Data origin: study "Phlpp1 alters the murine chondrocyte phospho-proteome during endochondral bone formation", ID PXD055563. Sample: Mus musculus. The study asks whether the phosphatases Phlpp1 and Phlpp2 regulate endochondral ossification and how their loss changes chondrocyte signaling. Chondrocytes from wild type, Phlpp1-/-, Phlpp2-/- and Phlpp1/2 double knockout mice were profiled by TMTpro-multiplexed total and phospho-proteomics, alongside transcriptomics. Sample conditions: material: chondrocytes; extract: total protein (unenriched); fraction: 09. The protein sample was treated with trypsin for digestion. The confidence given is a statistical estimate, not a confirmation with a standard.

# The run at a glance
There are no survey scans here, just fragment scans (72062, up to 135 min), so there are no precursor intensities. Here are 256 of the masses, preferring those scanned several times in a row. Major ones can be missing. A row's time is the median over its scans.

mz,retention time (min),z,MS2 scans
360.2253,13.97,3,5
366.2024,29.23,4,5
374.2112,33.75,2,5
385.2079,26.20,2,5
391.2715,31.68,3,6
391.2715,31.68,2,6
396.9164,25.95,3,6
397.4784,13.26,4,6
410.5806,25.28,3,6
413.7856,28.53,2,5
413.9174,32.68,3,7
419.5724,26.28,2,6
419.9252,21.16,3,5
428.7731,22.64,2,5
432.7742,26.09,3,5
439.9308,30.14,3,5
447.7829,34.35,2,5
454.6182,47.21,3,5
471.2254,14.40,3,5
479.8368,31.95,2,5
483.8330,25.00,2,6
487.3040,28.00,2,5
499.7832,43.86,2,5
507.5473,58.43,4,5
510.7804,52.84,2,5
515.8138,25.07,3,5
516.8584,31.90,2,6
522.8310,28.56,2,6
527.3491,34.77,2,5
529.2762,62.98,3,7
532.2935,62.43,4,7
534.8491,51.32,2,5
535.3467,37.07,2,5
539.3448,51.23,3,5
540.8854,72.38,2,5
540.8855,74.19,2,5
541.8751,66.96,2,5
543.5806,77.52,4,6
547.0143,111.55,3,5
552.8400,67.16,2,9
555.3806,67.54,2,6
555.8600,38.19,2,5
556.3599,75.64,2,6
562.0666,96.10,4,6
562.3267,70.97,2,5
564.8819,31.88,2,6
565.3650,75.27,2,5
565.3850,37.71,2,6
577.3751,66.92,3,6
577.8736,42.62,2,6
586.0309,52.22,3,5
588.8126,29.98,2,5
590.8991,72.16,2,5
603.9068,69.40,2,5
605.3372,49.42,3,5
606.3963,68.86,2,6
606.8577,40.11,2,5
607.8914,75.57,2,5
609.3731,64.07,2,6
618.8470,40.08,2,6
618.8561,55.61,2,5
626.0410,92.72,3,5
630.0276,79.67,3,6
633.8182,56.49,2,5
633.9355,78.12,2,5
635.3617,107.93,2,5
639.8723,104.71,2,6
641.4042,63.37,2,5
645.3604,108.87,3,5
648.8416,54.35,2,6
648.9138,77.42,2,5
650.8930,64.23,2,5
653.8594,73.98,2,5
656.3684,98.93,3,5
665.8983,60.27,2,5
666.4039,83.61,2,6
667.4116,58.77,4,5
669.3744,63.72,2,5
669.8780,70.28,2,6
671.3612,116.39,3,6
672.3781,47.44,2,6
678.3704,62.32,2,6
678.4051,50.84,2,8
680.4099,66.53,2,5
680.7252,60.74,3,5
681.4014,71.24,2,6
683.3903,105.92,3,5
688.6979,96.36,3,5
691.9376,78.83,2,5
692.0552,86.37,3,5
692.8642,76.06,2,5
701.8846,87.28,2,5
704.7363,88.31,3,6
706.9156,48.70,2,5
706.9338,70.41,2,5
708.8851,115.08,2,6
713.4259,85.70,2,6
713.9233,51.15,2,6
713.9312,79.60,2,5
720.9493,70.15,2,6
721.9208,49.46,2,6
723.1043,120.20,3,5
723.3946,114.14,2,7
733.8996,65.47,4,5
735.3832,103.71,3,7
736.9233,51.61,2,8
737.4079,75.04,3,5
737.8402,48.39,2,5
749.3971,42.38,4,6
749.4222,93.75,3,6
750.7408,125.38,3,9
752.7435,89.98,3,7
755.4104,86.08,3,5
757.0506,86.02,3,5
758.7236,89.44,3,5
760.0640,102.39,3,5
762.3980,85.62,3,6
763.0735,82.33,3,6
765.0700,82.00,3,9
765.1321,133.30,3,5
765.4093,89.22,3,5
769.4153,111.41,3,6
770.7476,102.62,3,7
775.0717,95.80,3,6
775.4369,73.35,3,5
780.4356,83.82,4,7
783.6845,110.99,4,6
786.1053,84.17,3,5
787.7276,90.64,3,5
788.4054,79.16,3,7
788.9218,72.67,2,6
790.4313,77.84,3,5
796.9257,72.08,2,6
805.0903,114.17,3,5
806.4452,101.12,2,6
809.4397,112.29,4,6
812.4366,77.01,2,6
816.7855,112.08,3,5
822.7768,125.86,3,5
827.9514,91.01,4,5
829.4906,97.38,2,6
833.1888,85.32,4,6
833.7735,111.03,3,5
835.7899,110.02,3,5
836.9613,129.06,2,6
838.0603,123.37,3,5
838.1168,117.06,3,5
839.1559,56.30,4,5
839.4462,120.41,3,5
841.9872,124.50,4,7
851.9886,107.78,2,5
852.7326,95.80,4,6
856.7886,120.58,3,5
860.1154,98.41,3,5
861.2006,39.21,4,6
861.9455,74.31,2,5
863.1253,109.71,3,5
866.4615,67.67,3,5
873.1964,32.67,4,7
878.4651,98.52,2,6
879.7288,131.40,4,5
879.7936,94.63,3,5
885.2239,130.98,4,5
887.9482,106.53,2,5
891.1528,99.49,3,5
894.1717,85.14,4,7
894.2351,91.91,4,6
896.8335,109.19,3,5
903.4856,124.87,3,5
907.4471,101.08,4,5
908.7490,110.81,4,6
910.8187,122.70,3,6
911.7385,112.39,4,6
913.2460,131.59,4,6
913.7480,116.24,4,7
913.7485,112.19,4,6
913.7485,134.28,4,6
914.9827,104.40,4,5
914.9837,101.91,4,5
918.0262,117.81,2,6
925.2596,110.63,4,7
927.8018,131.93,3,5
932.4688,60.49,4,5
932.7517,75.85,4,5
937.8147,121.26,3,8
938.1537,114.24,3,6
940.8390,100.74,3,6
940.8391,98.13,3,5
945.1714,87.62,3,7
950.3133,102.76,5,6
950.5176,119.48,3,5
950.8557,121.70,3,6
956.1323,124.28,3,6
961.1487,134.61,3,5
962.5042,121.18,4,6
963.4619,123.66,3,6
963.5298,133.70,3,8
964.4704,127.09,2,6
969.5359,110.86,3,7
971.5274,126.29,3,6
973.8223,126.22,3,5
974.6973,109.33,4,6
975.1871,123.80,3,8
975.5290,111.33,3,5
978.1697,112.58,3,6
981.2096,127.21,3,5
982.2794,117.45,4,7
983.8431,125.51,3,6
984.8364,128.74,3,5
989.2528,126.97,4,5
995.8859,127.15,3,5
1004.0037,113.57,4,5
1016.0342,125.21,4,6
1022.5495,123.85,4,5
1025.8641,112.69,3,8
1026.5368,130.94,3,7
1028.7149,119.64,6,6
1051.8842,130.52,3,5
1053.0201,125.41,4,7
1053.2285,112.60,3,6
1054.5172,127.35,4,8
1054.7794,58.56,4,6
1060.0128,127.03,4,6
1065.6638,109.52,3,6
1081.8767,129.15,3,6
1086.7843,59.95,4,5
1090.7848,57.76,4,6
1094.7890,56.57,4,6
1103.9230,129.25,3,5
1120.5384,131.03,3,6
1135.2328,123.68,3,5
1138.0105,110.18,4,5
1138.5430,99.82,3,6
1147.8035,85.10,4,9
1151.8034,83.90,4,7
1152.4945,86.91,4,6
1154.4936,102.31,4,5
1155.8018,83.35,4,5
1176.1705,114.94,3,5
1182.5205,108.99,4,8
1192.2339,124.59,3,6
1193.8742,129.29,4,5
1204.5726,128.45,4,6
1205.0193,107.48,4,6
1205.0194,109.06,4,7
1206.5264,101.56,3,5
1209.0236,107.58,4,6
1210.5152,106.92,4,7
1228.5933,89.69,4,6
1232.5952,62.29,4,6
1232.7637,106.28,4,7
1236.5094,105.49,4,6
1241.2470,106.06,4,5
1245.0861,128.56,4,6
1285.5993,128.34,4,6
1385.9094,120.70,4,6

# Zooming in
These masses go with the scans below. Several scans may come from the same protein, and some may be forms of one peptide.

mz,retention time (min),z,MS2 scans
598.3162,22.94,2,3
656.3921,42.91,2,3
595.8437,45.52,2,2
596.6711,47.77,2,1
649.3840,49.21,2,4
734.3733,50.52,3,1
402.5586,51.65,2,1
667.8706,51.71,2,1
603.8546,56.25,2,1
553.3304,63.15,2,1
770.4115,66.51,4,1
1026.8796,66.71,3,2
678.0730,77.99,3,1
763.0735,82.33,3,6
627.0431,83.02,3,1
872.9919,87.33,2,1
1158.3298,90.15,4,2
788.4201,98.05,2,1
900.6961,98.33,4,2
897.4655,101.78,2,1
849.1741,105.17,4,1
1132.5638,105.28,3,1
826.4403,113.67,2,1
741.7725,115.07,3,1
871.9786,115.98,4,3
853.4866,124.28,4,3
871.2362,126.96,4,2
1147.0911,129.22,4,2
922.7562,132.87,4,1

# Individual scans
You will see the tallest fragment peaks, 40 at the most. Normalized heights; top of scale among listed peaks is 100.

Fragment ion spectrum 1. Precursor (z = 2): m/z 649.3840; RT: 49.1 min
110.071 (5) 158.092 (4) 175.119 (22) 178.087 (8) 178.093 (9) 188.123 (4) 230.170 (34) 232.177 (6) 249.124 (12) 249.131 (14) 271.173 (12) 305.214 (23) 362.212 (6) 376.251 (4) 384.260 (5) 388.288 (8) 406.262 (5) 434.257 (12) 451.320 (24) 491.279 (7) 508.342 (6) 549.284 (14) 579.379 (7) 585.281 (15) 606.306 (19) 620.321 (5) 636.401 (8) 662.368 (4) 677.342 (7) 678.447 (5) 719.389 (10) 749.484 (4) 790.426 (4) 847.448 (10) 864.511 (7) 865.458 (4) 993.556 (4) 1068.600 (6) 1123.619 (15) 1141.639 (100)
Hits:
1. (tmtpro)-EGEGLGK(tmtpro) (99%)
Ions assigned: y1 (451.32) | intact tag (305.21) | b1 (434.26) | b6 (847.45) | y6 (864.51) | b2 (491.28) | b4 (677.34) | y2 (508.34) | b3 (620.32) | y4 (678.45) | a1 (406.26) | b5 (790.43)

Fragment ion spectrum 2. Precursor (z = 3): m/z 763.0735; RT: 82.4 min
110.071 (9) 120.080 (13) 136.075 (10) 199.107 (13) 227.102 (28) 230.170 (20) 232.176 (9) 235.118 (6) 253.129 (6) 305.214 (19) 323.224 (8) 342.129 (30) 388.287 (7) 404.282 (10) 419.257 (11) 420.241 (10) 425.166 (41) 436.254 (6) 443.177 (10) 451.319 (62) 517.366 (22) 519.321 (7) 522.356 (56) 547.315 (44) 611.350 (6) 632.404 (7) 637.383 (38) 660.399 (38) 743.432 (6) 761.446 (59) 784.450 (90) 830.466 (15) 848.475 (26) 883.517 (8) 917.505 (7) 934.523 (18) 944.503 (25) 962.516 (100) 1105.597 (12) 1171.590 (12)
Hits: no confident match

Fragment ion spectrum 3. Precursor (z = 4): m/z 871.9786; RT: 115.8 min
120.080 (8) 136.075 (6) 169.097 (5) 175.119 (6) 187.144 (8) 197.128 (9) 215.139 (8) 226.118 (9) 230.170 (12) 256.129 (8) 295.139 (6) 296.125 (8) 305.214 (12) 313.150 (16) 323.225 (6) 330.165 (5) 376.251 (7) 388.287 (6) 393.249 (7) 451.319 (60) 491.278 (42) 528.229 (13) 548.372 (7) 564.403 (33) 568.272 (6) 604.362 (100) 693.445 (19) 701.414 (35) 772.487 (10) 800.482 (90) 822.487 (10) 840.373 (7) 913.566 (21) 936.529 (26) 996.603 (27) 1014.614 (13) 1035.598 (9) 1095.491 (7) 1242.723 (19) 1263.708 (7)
Hits:
1. (tmtpro)-ADLPVITIDPASPQSPESVDLVNEELK(tmtpro) (99%)
Ions assigned: b3 (604.36) | b5 (800.48) | y1 (451.32) | b2 (491.28) | b4 (701.41) | y2 (564.40) | b7-H2O (996.60) | y5 (936.53) | b6 (913.57) | b9 (1242.72) | y3 (693.45) | internal SPQ (313.15) | b7 (1014.61) | internal PESVD (528.23) | intact tag (305.21) | y4 (822.49) | a5 (772.49) | internal PV (197.13) | internal PQ (226.12) | y6 (1035.60) | internal IT-CO (187.14) | internal PAS (256.13) | internal IT (215.14) | b1 (376.25) | y8 (1263.71) | internal SPQ-H2O (295.14) | internal PASPQS (568.27) | internal PA (169.10) | internal TID (330.17)

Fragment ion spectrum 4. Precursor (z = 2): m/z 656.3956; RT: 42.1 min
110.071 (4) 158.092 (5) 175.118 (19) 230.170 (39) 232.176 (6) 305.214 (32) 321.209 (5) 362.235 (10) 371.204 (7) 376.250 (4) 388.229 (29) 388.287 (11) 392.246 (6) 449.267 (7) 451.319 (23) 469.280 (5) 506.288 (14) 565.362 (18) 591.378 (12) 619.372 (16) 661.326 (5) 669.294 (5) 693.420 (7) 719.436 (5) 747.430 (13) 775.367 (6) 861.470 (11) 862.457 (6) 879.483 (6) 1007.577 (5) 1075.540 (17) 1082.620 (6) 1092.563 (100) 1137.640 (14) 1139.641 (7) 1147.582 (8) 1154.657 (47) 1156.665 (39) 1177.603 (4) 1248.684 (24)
Hits:
1. (tmtpro)-GSGLQNK(tmtpro) (99%)
Ions assigned: intact tag (305.21) | y1 (451.32) | y2 (565.36) | b4 (619.37) | b3 (506.29) | b5 (747.43) | a4 (591.38) | b6 (861.47) | b1 (362.24) | b2 (449.27) | y3 (693.42) | a5 (719.44)

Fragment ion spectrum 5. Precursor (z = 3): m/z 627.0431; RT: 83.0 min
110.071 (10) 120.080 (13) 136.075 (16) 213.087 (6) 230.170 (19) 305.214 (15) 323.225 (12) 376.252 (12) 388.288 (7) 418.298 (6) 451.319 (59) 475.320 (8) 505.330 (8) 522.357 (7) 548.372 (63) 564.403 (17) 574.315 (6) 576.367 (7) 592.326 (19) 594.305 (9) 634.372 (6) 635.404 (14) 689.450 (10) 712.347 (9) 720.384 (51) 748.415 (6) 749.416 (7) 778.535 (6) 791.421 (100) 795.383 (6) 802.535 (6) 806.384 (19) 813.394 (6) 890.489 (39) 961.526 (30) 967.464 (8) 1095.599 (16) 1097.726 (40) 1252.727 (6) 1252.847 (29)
Hits:
1. (tmtpro)-ESAQAVAVALSPK(tmtpro) (99%)
Ions assigned: b5 (791.42) | y2 (548.37) | y1 (451.32) | b4 (720.38) | b6 (890.49) | b7 (961.53) | b3 (592.33) | intact tag (305.21) | y3 (635.40) | b3-H2O (574.32)

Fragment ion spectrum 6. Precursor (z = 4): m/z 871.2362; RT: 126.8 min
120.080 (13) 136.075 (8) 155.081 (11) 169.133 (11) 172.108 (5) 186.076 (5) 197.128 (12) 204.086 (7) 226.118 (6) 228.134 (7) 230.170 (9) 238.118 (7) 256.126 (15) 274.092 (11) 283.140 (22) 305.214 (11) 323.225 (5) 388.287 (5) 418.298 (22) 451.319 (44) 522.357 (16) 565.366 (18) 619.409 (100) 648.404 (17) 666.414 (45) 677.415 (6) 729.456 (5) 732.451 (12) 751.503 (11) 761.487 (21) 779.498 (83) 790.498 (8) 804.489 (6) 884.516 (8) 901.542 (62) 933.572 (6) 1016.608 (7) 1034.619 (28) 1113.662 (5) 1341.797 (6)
Hits:
1. (tmtpro)-LFTLPGTPVFSYGDELGLQGALPGQPAK(tmtpro) (90%)
Ions assigned: y3 (619.41) | b4 (779.50) | y6 (901.54) | b3 (666.41) | y1 (451.32) | b7 (1034.62) | internal PGQ (283.14) | b1 (418.30) | b4-H2O (761.49) | b2 (565.37) | b3-H2O (648.40) | y2 (522.36) | immonium F (120.08) | internal PV (197.13) | internal PV-CO (169.13) | a4 (751.50) | internal PG (155.08) | intact tag (305.21) | y6-NH3 (884.52) | immonium Y (136.08) | b7-H2O (1016.61) | b6 (933.57) | internal QP (226.12) | y5 (804.49) | b8-H2O (1113.66) | y4-H2O (729.46)

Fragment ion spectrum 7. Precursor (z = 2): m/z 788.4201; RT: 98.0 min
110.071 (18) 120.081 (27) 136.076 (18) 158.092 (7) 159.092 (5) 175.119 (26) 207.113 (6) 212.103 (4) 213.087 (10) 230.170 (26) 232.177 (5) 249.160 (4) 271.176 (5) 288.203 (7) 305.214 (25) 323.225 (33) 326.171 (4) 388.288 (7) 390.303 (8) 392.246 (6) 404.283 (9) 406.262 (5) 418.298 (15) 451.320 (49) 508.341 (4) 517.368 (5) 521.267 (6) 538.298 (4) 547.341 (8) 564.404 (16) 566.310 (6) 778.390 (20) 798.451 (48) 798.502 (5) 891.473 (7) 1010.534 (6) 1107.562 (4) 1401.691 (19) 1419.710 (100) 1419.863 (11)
Hits:
1. (tmtpro)-SSSPDLFSYIR (99%)
Ions assigned: y6 (798.45) | immonium F (120.08) | y1 (175.12) | intact tag (305.21) | b5 (778.39) | immonium Y (136.08) | b6 (891.47) | y1-NH3 (158.09) | y2 (288.20) | y8 (1010.53) | b3 (566.31) | b1 (392.25) | y4-NH3 (521.27) | y2-NH3 (271.18) | b8-H2O (1107.56) | internal PDL (326.17) | y4 (538.30)

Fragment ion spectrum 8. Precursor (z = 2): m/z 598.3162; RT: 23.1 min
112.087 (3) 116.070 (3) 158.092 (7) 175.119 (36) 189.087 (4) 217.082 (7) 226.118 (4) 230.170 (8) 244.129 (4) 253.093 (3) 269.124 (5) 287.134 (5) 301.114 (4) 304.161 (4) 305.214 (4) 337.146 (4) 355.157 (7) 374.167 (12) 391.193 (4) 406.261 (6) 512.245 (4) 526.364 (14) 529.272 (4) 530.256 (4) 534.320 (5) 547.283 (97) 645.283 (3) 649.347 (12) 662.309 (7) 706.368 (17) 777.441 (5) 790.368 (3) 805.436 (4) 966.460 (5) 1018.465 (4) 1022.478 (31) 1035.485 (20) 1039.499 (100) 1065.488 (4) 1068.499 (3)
Hits:
1. (tmtpro)-TQN(deam)GVSER (99%)
Ions assigned: y5 (547.28) | y1 (175.12) | b4 (706.37) | y3-NH3 (374.17) | b3 (649.35) | y6 (662.31) | internal SE (217.08) | y1-NH3 (158.09) | b1 (406.26) | y2-NH3 (287.13) | b2 (534.32) | a5 (777.44) | internal QN(deam)G (301.11) | y3 (391.19) | b5 (805.44) | y5-NH3 (530.26) | intact tag (305.21) | internal SE-CO (189.09) | y5-H2O (529.27) | internal GVS-H2O (226.12) | y2 (304.16) | internal GVS (244.13) | immonium R-NH3 (112.09) | y7 (790.37) | y6-NH3 (645.28)

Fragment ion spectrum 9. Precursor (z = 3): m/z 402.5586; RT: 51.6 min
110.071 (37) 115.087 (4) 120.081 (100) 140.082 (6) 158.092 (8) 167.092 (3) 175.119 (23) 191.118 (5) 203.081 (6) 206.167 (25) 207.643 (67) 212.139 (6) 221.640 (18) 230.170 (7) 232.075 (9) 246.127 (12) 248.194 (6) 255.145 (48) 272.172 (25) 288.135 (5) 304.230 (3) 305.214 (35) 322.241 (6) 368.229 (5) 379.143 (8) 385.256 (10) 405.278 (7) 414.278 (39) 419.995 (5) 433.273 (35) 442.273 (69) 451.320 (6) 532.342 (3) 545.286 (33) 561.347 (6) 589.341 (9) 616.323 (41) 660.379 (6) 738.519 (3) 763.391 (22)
Hits:
1. (tmtpro)-HFAC(cam)LPR at M+1 (99%)
Ions assigned: immonium F (120.08) | b1 (442.27) | y2-NH3 (255.15) | y5 (616.32) | a1 (414.28) | immonium H (110.07) | intact tag (305.21) | y4 (545.29) | y2 (272.17) | y1 (175.12) | y6 (763.39) | b1^2 (221.64) | y3 (385.26) | b2 (589.34) | internal AC(cam) (232.08) | internal FAC(cam) (379.14) | y1-NH3 (158.09) | a2 (561.35) | b3 (660.38) | y3-NH3 (368.23)

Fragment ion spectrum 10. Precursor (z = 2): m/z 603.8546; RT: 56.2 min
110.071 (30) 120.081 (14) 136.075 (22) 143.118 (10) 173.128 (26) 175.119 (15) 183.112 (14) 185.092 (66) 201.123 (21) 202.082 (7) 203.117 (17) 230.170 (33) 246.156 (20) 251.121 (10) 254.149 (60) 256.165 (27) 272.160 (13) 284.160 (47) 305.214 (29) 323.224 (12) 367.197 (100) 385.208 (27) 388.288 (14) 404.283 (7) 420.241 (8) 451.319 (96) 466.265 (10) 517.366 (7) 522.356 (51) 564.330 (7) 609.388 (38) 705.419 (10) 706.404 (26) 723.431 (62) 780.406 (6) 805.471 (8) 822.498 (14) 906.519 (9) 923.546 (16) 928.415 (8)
Hits:
1. (ac)-AAVTVNSAK(tmtpro) (99%)
Ions assigned: b4-H2O (367.20) | y1 (451.32) | b2 (185.09) | y4 (723.43) | internal AVT-H2O (254.15) | y2 (522.36) | b3 (284.16) | y3 (609.39) | intact tag (305.21) | b4 (385.21) | a3 (256.17) | internal VT-CO (173.13) | y4-NH3 (706.40) | internal VT (201.12) | y6 (923.55) | internal VT-H2O (183.11) | y5 (822.50) | internal AVT (272.16) | b5-H2O (466.27) | y4-H2O (705.42) | y6-NH3 (906.52) | y5-NH3 (805.47) | internal NS (202.08)

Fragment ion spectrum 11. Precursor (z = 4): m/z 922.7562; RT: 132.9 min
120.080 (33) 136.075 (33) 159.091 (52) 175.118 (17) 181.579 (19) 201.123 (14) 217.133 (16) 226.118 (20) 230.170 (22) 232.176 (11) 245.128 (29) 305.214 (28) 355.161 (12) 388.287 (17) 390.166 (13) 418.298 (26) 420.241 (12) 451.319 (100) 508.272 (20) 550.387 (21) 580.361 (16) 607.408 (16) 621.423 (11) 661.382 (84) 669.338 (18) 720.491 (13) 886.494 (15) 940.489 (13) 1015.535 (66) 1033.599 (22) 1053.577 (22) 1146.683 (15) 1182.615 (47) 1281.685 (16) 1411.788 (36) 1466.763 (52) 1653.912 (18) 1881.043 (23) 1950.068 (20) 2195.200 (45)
Hits:
1. (tmtpro)-EEDTSLK(tmtpro)LENLSLNPYEGLLLQFPFVA (60%)
2. other (40%)
Ions assigned: b14 (2195.20) | b7 (1411.79) | immonium F (120.08) | immonium Y (136.08) | intact tag (305.21) | b11 (1881.04) | b12-H2O (1950.07) | b9 (1653.91)

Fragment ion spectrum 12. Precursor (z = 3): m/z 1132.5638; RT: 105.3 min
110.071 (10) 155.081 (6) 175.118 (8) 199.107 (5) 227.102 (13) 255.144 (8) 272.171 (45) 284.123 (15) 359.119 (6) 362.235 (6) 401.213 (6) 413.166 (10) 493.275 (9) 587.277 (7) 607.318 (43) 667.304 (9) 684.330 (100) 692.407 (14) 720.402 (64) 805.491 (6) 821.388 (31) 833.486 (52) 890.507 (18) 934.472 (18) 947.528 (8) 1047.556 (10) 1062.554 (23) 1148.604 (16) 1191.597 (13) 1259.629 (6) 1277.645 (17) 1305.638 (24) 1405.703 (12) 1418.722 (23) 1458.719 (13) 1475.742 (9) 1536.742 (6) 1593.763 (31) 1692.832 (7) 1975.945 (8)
Hits:
1. (tmtpro)-GMNLLGGDENLGPEVGMQETLLHPGEEPR at M+2 (99%)
Ions assigned: y6 (684.33) | b4 (720.40) | b5 (833.49) | y2 (272.17) | b3 (607.32) | y7 (821.39) | y14 (1593.76) | b10 (1305.64) | b8 (1062.55) | b11 (1418.72) | b6 (890.51) | y8 (934.47) | y11 (1277.65) | y10 (1148.60) | internal GPE (284.12) | a4 (692.41) | internal PE (227.10) | b9 (1191.60) | b12-NH3 (1458.72) | y12 (1405.70) | internal PGEE (413.17) | y9 (1047.56) | immonium H (110.07) | b2 (493.28) | b12 (1475.74) | y6-NH3 (667.30) | y1 (175.12) | y18 (1975.95) | y2-NH3 (255.14) | b7 (947.53) | y5 (587.28) | y15 (1692.83) | b1 (362.24) | a5 (805.49) | y3 (401.21) | internal GP (155.08) | y13 (1536.74) | y11-H2O (1259.63) | internal DEN (359.12) | internal PE-CO (199.11)

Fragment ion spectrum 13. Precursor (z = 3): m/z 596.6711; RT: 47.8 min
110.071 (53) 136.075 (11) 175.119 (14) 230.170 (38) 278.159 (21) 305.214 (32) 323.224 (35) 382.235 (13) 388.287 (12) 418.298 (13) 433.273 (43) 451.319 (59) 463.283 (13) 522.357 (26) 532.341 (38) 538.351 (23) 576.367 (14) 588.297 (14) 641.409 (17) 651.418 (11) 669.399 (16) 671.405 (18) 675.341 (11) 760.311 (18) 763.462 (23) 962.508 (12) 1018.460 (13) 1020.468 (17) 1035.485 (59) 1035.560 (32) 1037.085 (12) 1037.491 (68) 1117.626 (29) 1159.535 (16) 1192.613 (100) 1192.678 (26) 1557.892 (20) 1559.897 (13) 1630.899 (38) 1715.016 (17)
Hits:
1. (tmtpro)-ASLSSSSTPQSK(tmtpro) (90%)
Ions assigned: y1 (451.32) | intact tag (305.21) | y4 (763.46) | y2 (538.35) | b3 (576.37) | b2 (463.28) | y4^2 (382.24)

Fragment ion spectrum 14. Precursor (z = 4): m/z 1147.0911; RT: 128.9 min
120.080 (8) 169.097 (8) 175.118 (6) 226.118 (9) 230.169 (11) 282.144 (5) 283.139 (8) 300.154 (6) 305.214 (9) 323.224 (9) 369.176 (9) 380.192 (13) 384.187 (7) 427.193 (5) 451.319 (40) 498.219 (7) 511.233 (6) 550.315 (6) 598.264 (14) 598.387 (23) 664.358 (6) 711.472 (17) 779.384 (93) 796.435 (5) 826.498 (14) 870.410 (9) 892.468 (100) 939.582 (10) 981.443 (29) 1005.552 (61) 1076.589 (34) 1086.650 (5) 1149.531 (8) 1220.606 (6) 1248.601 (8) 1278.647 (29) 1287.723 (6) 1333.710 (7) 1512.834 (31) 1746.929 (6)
Hits:
1. (tmtpro)-SSANDLLASDIFASEPPGQMSPTGQPAVPQSNFLDLFK(tmtpro) (90%)
Ions assigned: b6 (892.47) | b5 (779.38) | b7 (1005.55) | y1 (451.32) | b8 (1076.59) | y10 (1512.83) | b10 (1278.65) | y2 (598.39) | y3 (711.47) | y4 (826.50) | internal PPGQMS (598.26) | internal PPGQ (380.19) | y5 (939.58) | intact tag (305.21) | internal QP (226.12) | internal PA (169.10) | immonium F (120.08) | internal PGQ (283.14) | internal PTGQ (384.19) | y8 (1287.72) | internal PPGQM (511.23) | b4 (664.36) | b3 (550.32) | y6 (1086.65) | internal PQSN (427.19)

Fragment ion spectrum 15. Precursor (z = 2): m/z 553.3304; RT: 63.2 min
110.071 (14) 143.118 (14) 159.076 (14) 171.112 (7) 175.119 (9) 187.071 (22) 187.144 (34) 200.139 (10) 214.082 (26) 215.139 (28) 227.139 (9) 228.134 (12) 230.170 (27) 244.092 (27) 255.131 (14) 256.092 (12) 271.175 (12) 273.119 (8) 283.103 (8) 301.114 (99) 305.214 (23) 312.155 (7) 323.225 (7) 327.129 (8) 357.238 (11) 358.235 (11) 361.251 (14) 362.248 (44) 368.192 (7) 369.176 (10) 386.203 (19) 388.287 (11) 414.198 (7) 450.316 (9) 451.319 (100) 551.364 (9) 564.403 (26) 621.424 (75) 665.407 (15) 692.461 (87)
Hits:
1. DAGGIAGLK(tmtpro) (99%)
Ions assigned: y1 (451.32) | b4 (301.11) | y4 (692.46) | y3 (621.42) | b3 (244.09) | y2 (564.40) | intact tag (305.21) | b2 (187.07) | a5 (386.20) | a2 (159.08) | internal GI-CO (143.12) | internal GGI (228.13) | b4-H2O (283.10) | a4 (273.12) | b5 (414.20) | internal GI (171.11)

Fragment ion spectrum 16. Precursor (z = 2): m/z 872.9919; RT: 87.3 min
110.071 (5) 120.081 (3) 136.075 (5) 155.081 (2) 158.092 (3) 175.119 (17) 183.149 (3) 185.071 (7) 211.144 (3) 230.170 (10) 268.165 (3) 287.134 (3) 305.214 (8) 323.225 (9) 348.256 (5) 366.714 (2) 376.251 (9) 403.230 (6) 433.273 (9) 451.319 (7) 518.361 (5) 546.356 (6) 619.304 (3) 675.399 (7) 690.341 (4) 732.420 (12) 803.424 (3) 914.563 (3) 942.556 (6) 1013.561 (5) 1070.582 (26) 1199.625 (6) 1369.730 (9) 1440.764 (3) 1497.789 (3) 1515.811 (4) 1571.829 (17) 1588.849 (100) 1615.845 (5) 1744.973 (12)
Hits:
1. (tmtpro)-AGIEGPLLASEVER (99%)
Ions assigned: y10 (1070.58) | y1 (175.12) | b5 (732.42) | precursor (1744.97) | b2 (433.27) | y13 (1369.73) | b1 (376.25) | intact tag (305.21) | b4 (675.40) | b3 (546.36) | y11 (1199.63) | y3 (403.23) | b7 (942.56) | y9 (1013.56) | a3 (518.36) | a1 (348.26) | y6 (690.34) | y5 (619.30) | y7 (803.42) | y1-NH3 (158.09) | y2-NH3 (287.13) | internal GPL (268.17) | a7 (914.56) | internal PL-CO (183.15) | internal PL (211.14) | internal GP (155.08)

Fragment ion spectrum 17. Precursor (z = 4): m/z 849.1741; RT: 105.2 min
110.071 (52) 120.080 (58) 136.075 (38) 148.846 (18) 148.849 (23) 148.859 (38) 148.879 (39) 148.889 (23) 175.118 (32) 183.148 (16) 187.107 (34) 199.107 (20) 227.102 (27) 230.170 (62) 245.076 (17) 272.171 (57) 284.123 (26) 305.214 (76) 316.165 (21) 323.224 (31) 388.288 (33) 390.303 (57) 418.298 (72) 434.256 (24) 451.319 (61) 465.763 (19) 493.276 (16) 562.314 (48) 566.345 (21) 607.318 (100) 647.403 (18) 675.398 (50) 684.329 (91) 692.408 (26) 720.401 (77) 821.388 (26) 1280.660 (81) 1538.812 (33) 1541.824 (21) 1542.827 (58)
Hits:
1. (tmtpro)-GMNLLGGDENLGPEVGMQETLLHPGEEPR (90%)
Ions assigned: b3 (607.32) | y6 (684.33) | b4 (720.40) | intact tag (305.21) | y2 (272.17) | immonium H (110.07) | y1 (175.12) | a4 (692.41) | internal GPE (284.12) | y7 (821.39) | b2 (493.28)

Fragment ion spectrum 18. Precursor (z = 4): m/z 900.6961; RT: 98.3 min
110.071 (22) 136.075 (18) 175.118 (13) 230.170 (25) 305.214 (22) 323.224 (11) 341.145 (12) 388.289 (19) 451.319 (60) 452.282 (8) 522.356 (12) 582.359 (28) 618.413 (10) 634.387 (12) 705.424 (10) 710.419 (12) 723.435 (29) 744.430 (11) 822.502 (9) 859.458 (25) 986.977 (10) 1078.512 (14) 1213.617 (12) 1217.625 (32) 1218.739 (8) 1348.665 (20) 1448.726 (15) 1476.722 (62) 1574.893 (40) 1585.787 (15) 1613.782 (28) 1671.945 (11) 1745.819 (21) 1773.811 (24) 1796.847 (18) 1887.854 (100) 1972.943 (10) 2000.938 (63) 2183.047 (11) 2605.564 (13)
Hits:
1. (tmtpro)-ARPDDLMNMQHC(cam)NLLC(cam)LPENYQMK(tmtpro) (99%)
Ions assigned: b13 (1887.85) | b14 (2000.94) | b10 (1476.72) | y1 (451.32) | b8 (1217.63) | y2 (582.36) | b11 (1613.78) | b5 (859.46) | b12 (1773.81) | immonium H (110.07) | intact tag (305.21) | a12 (1745.82) | b9 (1348.67) | immonium Y (136.08) | a10 (1448.73) | a11 (1585.79) | y7 (1213.62) | internal PEN (341.15) | y3 (710.42) | b4 (744.43) | a14 (1972.94)

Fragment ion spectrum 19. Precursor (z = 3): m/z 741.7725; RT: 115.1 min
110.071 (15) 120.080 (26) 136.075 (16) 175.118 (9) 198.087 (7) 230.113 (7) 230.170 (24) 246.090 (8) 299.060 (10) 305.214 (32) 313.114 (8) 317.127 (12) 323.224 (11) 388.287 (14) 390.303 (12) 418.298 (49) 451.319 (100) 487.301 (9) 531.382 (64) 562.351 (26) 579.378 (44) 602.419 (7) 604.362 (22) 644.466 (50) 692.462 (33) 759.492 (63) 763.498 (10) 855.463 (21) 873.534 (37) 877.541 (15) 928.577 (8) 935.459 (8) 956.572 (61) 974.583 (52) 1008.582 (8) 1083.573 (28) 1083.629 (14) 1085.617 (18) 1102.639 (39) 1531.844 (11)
Hits:
1. (tmtpro)-LLLDNTQIMNALQK(tmtpro) (99%)
Ions assigned: y1 (451.32) | b2 (531.38) | b4 (759.49) | b6-H2O (956.57) | b6 (974.58) | b3 (644.47) | b1 (418.30) | y2 (579.38) | b7 (1102.64) | b5 (873.53) | y3 (692.46) | intact tag (305.21) | y2-NH3 (562.35) | b7-NH3 (1085.62) | y5 (877.54) | a1 (390.30) | internal MNA (317.13) | b11 (1531.84) | y4 (763.50) | internal MN (246.09) | y6 (1008.58) | internal TQ (230.11)

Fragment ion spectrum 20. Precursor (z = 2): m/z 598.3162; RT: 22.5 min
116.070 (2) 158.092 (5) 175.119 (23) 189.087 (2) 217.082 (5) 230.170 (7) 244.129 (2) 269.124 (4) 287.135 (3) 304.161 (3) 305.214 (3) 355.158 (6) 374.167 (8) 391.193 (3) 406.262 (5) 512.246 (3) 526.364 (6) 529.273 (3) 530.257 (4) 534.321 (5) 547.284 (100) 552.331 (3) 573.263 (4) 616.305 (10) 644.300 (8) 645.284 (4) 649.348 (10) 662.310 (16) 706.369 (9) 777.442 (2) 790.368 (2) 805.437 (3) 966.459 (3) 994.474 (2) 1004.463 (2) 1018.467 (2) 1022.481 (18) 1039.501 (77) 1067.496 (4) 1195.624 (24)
Same precursor as scan 8. Recurring here: scan 8's b4, b5, y1, y2, y3, y5, y6 and y7.
Hits:
1. (tmtpro)-TQN(deam)GVSER (99%)
Ions assigned: y5 (547.28) | precursor (1195.62) | y1 (175.12) | y6 (662.31) | b3 (649.35) | b4 (706.37) | y3-NH3 (374.17) | y6-H2O (644.30) | internal SE (217.08) | b2 (534.32) | b1 (406.26) | y1-NH3 (158.09) | y6-NH3 (645.28) | y5-NH3 (530.26) | y5-H2O (529.27) | y3 (391.19) | intact tag (305.21) | y2-NH3 (287.14) | b5 (805.44) | y2 (304.16) | a5 (777.44) | y7 (790.37) | internal SE-CO (189.09) | internal GVS (244.13)

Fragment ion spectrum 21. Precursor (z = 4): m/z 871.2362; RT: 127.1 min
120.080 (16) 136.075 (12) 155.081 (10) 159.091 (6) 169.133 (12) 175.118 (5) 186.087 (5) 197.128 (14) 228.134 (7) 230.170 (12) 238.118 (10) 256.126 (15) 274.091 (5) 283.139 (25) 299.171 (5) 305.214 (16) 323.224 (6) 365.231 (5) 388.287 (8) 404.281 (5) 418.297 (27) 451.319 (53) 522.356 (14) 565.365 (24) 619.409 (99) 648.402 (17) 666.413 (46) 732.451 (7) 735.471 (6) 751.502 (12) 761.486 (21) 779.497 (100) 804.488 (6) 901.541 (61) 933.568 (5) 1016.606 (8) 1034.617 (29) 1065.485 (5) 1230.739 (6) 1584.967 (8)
Same precursor as scan 6 and at about the same time. Shared peaks include scan 6's b4, b6, b7, y1, y2, y3, y5 and y6.
Hits:
1. (tmtpro)-LFTLPGTPVFSYGDELGLQGALPGQPAK(tmtpro) (90%)
Ions assigned: b4 (779.50) | y3 (619.41) | y6 (901.54) | y1 (451.32) | b3 (666.41) | b7 (1034.62) | b1 (418.30) | internal PGQ (283.14) | b2 (565.37) | b4-H2O (761.49) | b3-H2O (648.40) | intact tag (305.21) | immonium F (120.08) | internal PGT (256.13) | internal PV (197.13) | y2 (522.36) | a4 (751.50) | immonium Y (136.08) | internal PV-CO (169.13) | internal PGT-H2O (238.12) | internal PG (155.08) | b7-H2O (1016.61) | y5 (804.49) | b9 (1230.74) | internal QG (186.09) | b6 (933.57) | internal GLQ (299.17)

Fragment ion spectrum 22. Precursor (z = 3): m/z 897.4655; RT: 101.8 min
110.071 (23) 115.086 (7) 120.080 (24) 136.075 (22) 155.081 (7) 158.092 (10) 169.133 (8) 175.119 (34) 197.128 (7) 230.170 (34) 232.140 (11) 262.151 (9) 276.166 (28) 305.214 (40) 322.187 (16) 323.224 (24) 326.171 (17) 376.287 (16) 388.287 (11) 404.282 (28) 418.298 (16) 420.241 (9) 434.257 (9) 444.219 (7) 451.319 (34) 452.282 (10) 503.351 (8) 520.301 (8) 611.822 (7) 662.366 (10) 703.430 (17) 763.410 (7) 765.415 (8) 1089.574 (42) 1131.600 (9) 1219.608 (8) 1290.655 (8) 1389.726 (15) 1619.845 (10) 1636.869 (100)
Hits:
1. (tmtpro)-FSPLQPPAPSGSPSATPLEFDSR at M+1 (55%)
2. (tmtpro)-LAM(ox)ERQVSRC(cam)GENLMAVLHR (15%)
3. other (30%)
The fragments do not clearly separate these candidates.
Ions assigned for the leading candidate: b14-H2O (1636.87) | intact tag (305.21) | y1 (175.12) | immonium F (120.08) | b1 (452.28) | y1-NH3 (158.09) | y2 (262.15) | y11 (1219.61)

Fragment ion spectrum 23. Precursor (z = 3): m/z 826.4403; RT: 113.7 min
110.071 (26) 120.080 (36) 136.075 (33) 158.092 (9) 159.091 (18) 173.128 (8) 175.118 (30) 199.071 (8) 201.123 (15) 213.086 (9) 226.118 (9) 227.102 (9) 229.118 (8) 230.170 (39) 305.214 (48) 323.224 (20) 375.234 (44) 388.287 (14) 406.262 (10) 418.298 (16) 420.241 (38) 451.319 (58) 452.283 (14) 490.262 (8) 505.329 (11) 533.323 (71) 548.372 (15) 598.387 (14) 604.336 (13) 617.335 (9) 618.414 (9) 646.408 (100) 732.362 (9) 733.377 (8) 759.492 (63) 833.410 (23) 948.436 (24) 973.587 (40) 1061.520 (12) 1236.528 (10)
Hits:
1. (tmtpro)-DILLVDLNSEIDTNQN(deam)SLR (85%)
2. (tmtpro)-DILLVDLNSEIDTN(deam)QNSLR (10%)
Positional isomers that this scan does not fully resolve.
Ions assigned for the leading candidate: b3 (646.41) | b2 (533.32) | b4 (759.49) | intact tag (305.21) | y3 (375.23) | b6 (973.59) | b1 (420.24) | y1 (175.12) | y8 (948.44) | y7 (833.41) | internal SL (201.12) | y9 (1061.52) | a2 (505.33) | y6 (732.36) | a3 (618.41) | y1-NH3 (158.09) | internal DL (229.12) | y4 (490.26) | internal SL-CO (173.13)

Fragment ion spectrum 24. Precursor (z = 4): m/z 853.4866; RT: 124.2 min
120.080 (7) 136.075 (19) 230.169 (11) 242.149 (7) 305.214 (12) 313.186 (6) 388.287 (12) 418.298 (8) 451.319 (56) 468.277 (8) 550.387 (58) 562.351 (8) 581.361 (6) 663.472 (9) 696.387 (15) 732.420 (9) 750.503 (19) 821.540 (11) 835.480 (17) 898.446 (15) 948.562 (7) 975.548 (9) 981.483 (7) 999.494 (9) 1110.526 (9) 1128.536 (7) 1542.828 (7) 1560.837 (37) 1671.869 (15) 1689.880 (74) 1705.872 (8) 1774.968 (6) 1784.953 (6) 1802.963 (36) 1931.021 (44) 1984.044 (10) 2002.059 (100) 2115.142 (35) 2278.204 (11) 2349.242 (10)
Hits:
1. (tmtpro)-YLDSDTEK(tmtpro)ELQALYALQASIVK(tmtpro) (99%)
Ions assigned: b12 (2002.06) | b9 (1689.88) | y2 (550.39) | y1 (451.32) | b11 (1931.02) | b8 (1560.84) | b10 (1802.96) | b13 (2115.14) | immonium Y (136.08) | y4 (750.50) | b5 (898.45) | b9-H2O (1671.87) | b3 (696.39) | intact tag (305.21) | b14 (2278.20) | y5 (821.54) | b15 (2349.24) | b12-H2O (1984.04) | b6 (999.49) | y3 (663.47) | b7-H2O (1110.53) | internal EK(tmtpro) (562.35) | b1 (468.28) | b8-H2O (1542.83) | b7 (1128.54) | b6-H2O (981.48) | internal LQ (242.15) | b10-H2O (1784.95) | b2 (581.36) | a10 (1774.97) | internal LQA (313.19)

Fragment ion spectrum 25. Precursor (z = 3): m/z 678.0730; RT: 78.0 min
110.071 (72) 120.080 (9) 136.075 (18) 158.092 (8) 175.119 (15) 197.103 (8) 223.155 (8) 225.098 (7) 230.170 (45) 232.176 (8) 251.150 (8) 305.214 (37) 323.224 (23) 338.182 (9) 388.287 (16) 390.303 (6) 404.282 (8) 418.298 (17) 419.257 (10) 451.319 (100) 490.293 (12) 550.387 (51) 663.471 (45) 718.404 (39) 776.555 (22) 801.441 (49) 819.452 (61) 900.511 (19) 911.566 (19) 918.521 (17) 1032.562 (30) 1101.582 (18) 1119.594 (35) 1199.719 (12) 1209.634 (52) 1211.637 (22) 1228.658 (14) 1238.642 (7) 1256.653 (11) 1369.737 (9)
Hits:
1. (tmtpro)-NADLTVNSHLIVK(tmtpro) (99%)
Ions assigned: y1 (451.32) | immonium H (110.07) | b5 (819.45) | y2 (550.39) | b5-H2O (801.44) | y3 (663.47) | b4 (718.40) | intact tag (305.21) | b8 (1119.59) | b7 (1032.56) | y4 (776.56) | b6-H2O (900.51) | b8-H2O (1101.58) | b6 (918.52) | a9 (1228.66) | b2 (490.29) | b9 (1256.65) | b1 (419.26) | b10 (1369.74) | internal SHL (338.18) | internal HL (251.15) | internal SH-CO (197.10) | internal HL-CO (223.16) | internal SH (225.10) | b9-H2O (1238.64)

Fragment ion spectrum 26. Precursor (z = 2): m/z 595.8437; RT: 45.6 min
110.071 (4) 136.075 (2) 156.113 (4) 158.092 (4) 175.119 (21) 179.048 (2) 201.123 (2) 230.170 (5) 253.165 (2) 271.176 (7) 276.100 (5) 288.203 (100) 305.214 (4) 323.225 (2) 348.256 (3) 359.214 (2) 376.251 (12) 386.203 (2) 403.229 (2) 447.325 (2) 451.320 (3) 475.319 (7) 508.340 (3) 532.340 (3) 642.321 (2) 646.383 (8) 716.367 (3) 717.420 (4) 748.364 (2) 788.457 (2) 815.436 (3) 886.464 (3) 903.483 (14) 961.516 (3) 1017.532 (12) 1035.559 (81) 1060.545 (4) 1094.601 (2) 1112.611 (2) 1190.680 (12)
Hits:
1. (tmtpro)-AVGNAADIR (99%)
Ions assigned: y2 (288.20) | y1 (175.12) | b7 (903.48) | precursor (1190.68) | b1 (376.25) | b4 (646.38) | b2 (475.32) | y2-NH3 (271.18) | b5 (717.42) | intact tag (305.21) | y1-NH3 (158.09) | a1 (348.26) | b3 (532.34) | y8 (815.44) | y7 (716.37) | b7-NH3 (886.46) | b6 (788.46) | y3 (403.23) | y3-NH3 (386.20) | y6-NH3 (642.32) | a2 (447.33)

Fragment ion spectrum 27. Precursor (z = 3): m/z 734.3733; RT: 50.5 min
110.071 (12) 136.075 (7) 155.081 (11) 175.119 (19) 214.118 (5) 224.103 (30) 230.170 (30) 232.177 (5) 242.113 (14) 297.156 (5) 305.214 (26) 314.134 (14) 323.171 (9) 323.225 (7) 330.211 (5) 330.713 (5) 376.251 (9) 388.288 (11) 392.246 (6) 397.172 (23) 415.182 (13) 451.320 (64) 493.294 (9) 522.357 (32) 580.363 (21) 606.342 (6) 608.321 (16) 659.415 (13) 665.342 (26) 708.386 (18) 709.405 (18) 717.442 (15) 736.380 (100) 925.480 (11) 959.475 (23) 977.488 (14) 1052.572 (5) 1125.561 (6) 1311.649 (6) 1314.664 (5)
Hits:
1. (tmtpro)-STN(deam)GAPGSVAESEEEK(tmtpro) (99%)
Ions assigned: b5 (736.38) | y1 (451.32) | internal PGS-H2O (224.10) | b4 (665.34) | intact tag (305.21) | b8-H2O (959.48) | y2 (580.36) | y3 (709.41) | a5 (708.39) | b3 (608.32) | internal PGS (242.11) | b8 (977.49) | y5 (925.48) | internal PG (155.08) | b2 (493.29) | y7 (1125.56) | b1 (392.25) | y9 (1311.65)

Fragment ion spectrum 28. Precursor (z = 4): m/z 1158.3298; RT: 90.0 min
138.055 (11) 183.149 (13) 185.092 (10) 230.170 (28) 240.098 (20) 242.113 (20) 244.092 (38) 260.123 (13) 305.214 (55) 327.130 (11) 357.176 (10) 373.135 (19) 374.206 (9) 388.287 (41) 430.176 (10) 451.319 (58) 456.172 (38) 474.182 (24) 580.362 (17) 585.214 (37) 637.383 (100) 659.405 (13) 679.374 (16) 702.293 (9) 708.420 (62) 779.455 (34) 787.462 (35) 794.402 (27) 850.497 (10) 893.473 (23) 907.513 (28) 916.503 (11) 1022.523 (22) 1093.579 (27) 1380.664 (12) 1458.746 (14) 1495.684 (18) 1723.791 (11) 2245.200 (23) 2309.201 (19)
Hits:
1. (ac)-SQDTEVDMK(tmtpro)DVELNELEPEK(tmtpro)QPM(ox)NAADGAAAGEK(tmtpro) (90%)
Ions assigned: y3 (637.38) | y4 (708.42) | y1 (451.32) | intact tag (305.21) | b4-H2O (456.17) | internal QD (244.09) | b5-H2O (585.21) | internal PEK(tmtpro)Q (787.46) | y5 (779.46) | y7 (907.51) | y9 (1093.58) | internal DMK(tmtpro)D (794.40) | b4 (474.18) | y17-CH4SO (2245.20) | b2-H2O (240.10) | b3 (373.14) | y17 (2309.20) | b10 (1495.68) | y2 (580.36) | internal DMK(tmtpro) (679.37) | y13-CH4SO (1458.75) | internal PEK(tmtpro) (659.41) | b9 (1380.66) | b12 (1723.79) | internal ELN (357.18) | y6 (850.50) | internal PM(ox)NA (430.18) | b6 (702.29)

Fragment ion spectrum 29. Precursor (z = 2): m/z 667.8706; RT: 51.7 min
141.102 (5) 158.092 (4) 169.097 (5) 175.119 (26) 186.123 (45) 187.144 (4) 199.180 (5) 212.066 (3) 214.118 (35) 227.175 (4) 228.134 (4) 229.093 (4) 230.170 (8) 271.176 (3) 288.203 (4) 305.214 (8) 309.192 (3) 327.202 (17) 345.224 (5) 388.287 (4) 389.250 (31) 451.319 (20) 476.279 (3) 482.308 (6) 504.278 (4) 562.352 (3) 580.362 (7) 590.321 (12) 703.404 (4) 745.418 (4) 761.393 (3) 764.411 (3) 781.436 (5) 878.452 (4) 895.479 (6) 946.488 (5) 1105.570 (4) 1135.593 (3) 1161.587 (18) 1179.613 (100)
Hits:
1. (tmtpro)-GNNLQDTLR (99%)
Ions assigned: y3 (389.25) | y1 (175.12) | b3 (590.32) | intact tag (305.21) | b6 (946.49) | y2 (288.20) | b4 (703.40) | y1-NH3 (158.09) | y4 (504.28) | y6 (745.42) | y2-NH3 (271.18) | b2 (476.28)

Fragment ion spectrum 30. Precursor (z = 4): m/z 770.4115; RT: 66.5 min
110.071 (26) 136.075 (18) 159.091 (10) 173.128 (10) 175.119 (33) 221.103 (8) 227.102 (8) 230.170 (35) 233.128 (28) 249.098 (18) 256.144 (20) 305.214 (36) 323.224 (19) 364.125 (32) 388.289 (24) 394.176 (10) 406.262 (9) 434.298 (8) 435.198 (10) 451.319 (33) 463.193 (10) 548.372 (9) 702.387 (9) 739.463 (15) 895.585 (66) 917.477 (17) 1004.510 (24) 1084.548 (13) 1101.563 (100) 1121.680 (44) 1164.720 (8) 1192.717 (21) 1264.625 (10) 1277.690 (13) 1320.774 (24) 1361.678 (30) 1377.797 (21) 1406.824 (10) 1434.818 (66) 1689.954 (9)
Hits:
1. (tmtpro)-TGK(tmtpro)PEAQGGPWPYPSSQTQQAVR (99%)
Ions assigned: y10 (1101.56) | b9 (1434.82) | b3 (895.59) | b5 (1121.68) | intact tag (305.21) | y1 (175.12) | y12 (1361.68) | y9 (1004.51) | b7 (1320.77) | b8 (1377.80) | b6 (1192.72) | immonium Y (136.08) | y8 (917.48) | immonium W (159.09) | a9 (1406.82) | y11 (1264.63) | y6 (702.39) | b1 (406.26) | internal PE (227.10) | a6 (1164.72)

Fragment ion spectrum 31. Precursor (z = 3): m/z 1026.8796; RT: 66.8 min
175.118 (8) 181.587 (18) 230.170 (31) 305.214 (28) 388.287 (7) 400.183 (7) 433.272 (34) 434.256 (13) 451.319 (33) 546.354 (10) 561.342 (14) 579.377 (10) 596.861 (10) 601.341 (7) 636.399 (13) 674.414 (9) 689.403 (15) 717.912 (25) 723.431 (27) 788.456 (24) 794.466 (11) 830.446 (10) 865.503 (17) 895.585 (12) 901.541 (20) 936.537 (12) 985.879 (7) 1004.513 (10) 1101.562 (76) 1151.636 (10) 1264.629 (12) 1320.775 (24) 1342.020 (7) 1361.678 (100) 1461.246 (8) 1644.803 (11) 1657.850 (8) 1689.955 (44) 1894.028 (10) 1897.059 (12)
Same neutral mass as scan 30, in a different charge state and at about the same time. The peaks in common include scan 30's b3, b7, y1, y9, y10, y11 and y12.
Hits:
1. (tmtpro)-TGK(tmtpro)PEAQGGPWPYPSSQTQQAVR (99%)
Ions assigned: y12 (1361.68) | y10 (1101.56) | intact tag (305.21) | b9^2 (717.91) | b7 (1320.78) | b8^2 (689.40) | b5^2 (561.34) | y11 (1264.63) | b3 (895.59) | y14 (1644.80) | y7 (830.45) | y9 (1004.51) | b6^2 (596.86) | y1 (175.12) | internal PSSQ (400.18) | y5 (601.34)

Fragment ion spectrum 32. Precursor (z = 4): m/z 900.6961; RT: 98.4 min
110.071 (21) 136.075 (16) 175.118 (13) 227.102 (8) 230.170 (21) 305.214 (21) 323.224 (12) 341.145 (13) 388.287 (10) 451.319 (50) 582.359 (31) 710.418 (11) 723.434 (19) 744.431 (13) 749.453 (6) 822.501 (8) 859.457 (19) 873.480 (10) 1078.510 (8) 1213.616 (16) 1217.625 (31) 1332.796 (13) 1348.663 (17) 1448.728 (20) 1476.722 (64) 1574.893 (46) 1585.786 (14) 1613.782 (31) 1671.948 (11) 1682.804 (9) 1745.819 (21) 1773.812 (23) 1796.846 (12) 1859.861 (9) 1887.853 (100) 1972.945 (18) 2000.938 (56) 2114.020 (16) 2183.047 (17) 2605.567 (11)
The same precursor as scan 18 and at about the same time. Shared peaks include scan 18's b11, b12, b13, b14, y1, y2, y3 and y7.
Hits:
1. (tmtpro)-ARPDDLMNMQHC(cam)NLLC(cam)LPENYQMK(tmtpro) (99%)
Ions assigned: b13 (1887.85) | b10 (1476.72) | b14 (2000.94) | y1 (451.32) | b8 (1217.63) | b11 (1613.78) | y2 (582.36) | b12 (1773.81) | intact tag (305.21) | immonium H (110.07) | a12 (1745.82) | a10 (1448.73) | b5 (859.46) | a14 (1972.95) | b9 (1348.66) | immonium Y (136.08) | y7 (1213.62) | b15 (2114.02) | a11 (1585.79) | b4 (744.43) | internal PEN (341.15) | y3 (710.42) | y4 (873.48) | a13 (1859.86) | internal PE (227.10)

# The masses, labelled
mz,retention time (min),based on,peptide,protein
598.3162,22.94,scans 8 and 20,(tmtpro)-TQN(deam)GVSER,Dab2
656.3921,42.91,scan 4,(tmtpro)-GSGLQNK(tmtpro),Znf385b
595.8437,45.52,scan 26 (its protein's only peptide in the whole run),(tmtpro)-AVGNAADIR,Timp1 (rests on one peptide)
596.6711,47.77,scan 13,(tmtpro)-ASLSSSSTPQSK(tmtpro),Dab2
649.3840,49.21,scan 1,(tmtpro)-EGEGLGK(tmtpro),Son (or a close relative)
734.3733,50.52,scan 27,(tmtpro)-STN(deam)GAPGSVAESEEEK(tmtpro),Znf385b
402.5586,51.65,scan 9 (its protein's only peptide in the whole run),(tmtpro)-HFAC(cam)LPR at M+1,Timp1 (rests on one peptide)
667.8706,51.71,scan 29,(tmtpro)-GNNLQDTLR,Mtor
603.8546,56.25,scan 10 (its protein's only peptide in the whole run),(ac)-AAVTVNSAK(tmtpro),Mthfs (rests on one peptide)
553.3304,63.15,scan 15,DAGGIAGLK(tmtpro),Slc3a2
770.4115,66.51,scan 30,(tmtpro)-TGK(tmtpro)PEAQGGPWPYPSSQTQQAVR,Dab2
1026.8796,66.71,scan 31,(tmtpro)-TGK(tmtpro)PEAQGGPWPYPSSQTQQAVR,Dab2
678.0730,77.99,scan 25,(tmtpro)-NADLTVNSHLIVK(tmtpro),Son
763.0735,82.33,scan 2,unknown,-
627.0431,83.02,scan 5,(tmtpro)-ESAQAVAVALSPK(tmtpro),Son
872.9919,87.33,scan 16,(tmtpro)-AGIEGPLLASEVER,Son
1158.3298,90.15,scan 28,(ac)-SQDTEVDMK(tmtpro)DVELNELEPEK(tmtpro)QPM(ox)NAADGAAAGEK(tmtpro),Slc3a2
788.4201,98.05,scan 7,(tmtpro)-SSSPDLFSYIR,Slc3a2
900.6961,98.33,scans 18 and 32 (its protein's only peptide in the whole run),(tmtpro)-ARPDDLMNMQHC(cam)NLLC(cam)LPENYQMK(tmtpro),Naa11 (rests on one peptide)
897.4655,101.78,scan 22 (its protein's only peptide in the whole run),(tmtpro)-FSPLQPPAPSGSPSATPLEFDSR at M+1 (uncertain),"Eif4g3, if the peptide is right (rests on one peptide)"
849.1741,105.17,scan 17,(tmtpro)-GMNLLGGDENLGPEVGMQETLLHPGEEPR,Son
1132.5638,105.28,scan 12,(tmtpro)-GMNLLGGDENLGPEVGMQETLLHPGEEPR at M+2,Son
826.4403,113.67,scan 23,(tmtpro)-DILLVDLNSEIDTNQN(deam)SLR (site uncertain),Dab2
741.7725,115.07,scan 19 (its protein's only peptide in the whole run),(tmtpro)-LLLDNTQIMNALQK(tmtpro),Orc4 (rests on one peptide)
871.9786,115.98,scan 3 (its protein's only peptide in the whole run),(tmtpro)-ADLPVITIDPASPQSPESVDLVNEELK(tmtpro),Slc9a1 (rests on one peptide)
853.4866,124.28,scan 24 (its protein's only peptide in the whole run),(tmtpro)-YLDSDTEK(tmtpro)ELQALYALQASIVK(tmtpro),Eif4g3 (rests on one peptide)
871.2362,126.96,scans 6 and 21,(tmtpro)-LFTLPGTPVFSYGDELGLQGALPGQPAK(tmtpro),Slc3a2
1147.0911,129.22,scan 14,(tmtpro)-SSANDLLASDIFASEPPGQMSPTGQPAVPQSNFLDLFK(tmtpro),Dab2
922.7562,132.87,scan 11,(tmtpro)-EEDTSLK(tmtpro)LENLSLNPYEGLLLQFPFVA (uncertain),"Slc3a2, if the peptide is right"

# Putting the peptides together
- Scans 1, 5, 12, 16, 17 and 25: 5 peptides of Protein SON (Son, Q9QX47). These scans cover residues 1515-1543, 1560-1572, 1713-1725, 1775-1788 and 2338-2344 of its 2444 residues. 1 of the peptides could also come from a close relative.
- Scans 4 and 27: 2 peptides of Zinc finger protein 385B (Znf385b, Q8BXJ8). These scans cover residues 277-292 and 352-358 of its 482 residues.
- Scans 6, 7, 15, 21 and 28: 4 peptides of Amino acid transporter heavy chain SLC3A2 (Slc3a2, P10852). These scans cover residues 2-35, 130-138, 351-378 and 438-448 of its 526 residues. Scan 11 may belong here too.
- Scans 8, 13, 14, 20, 23, 30 and 31: 5 peptides of Disabled homolog 2 (Dab2, P98078). These scans cover residues 233-251, 322-333, 354-384 and 448-485 of its 766 residues.
- Scans 9 and 26: 2 peptides of Metalloproteinase inhibitor 1 (Timp1, P12032). These scans cover residues 75-83 and 186-192 of its 205 residues.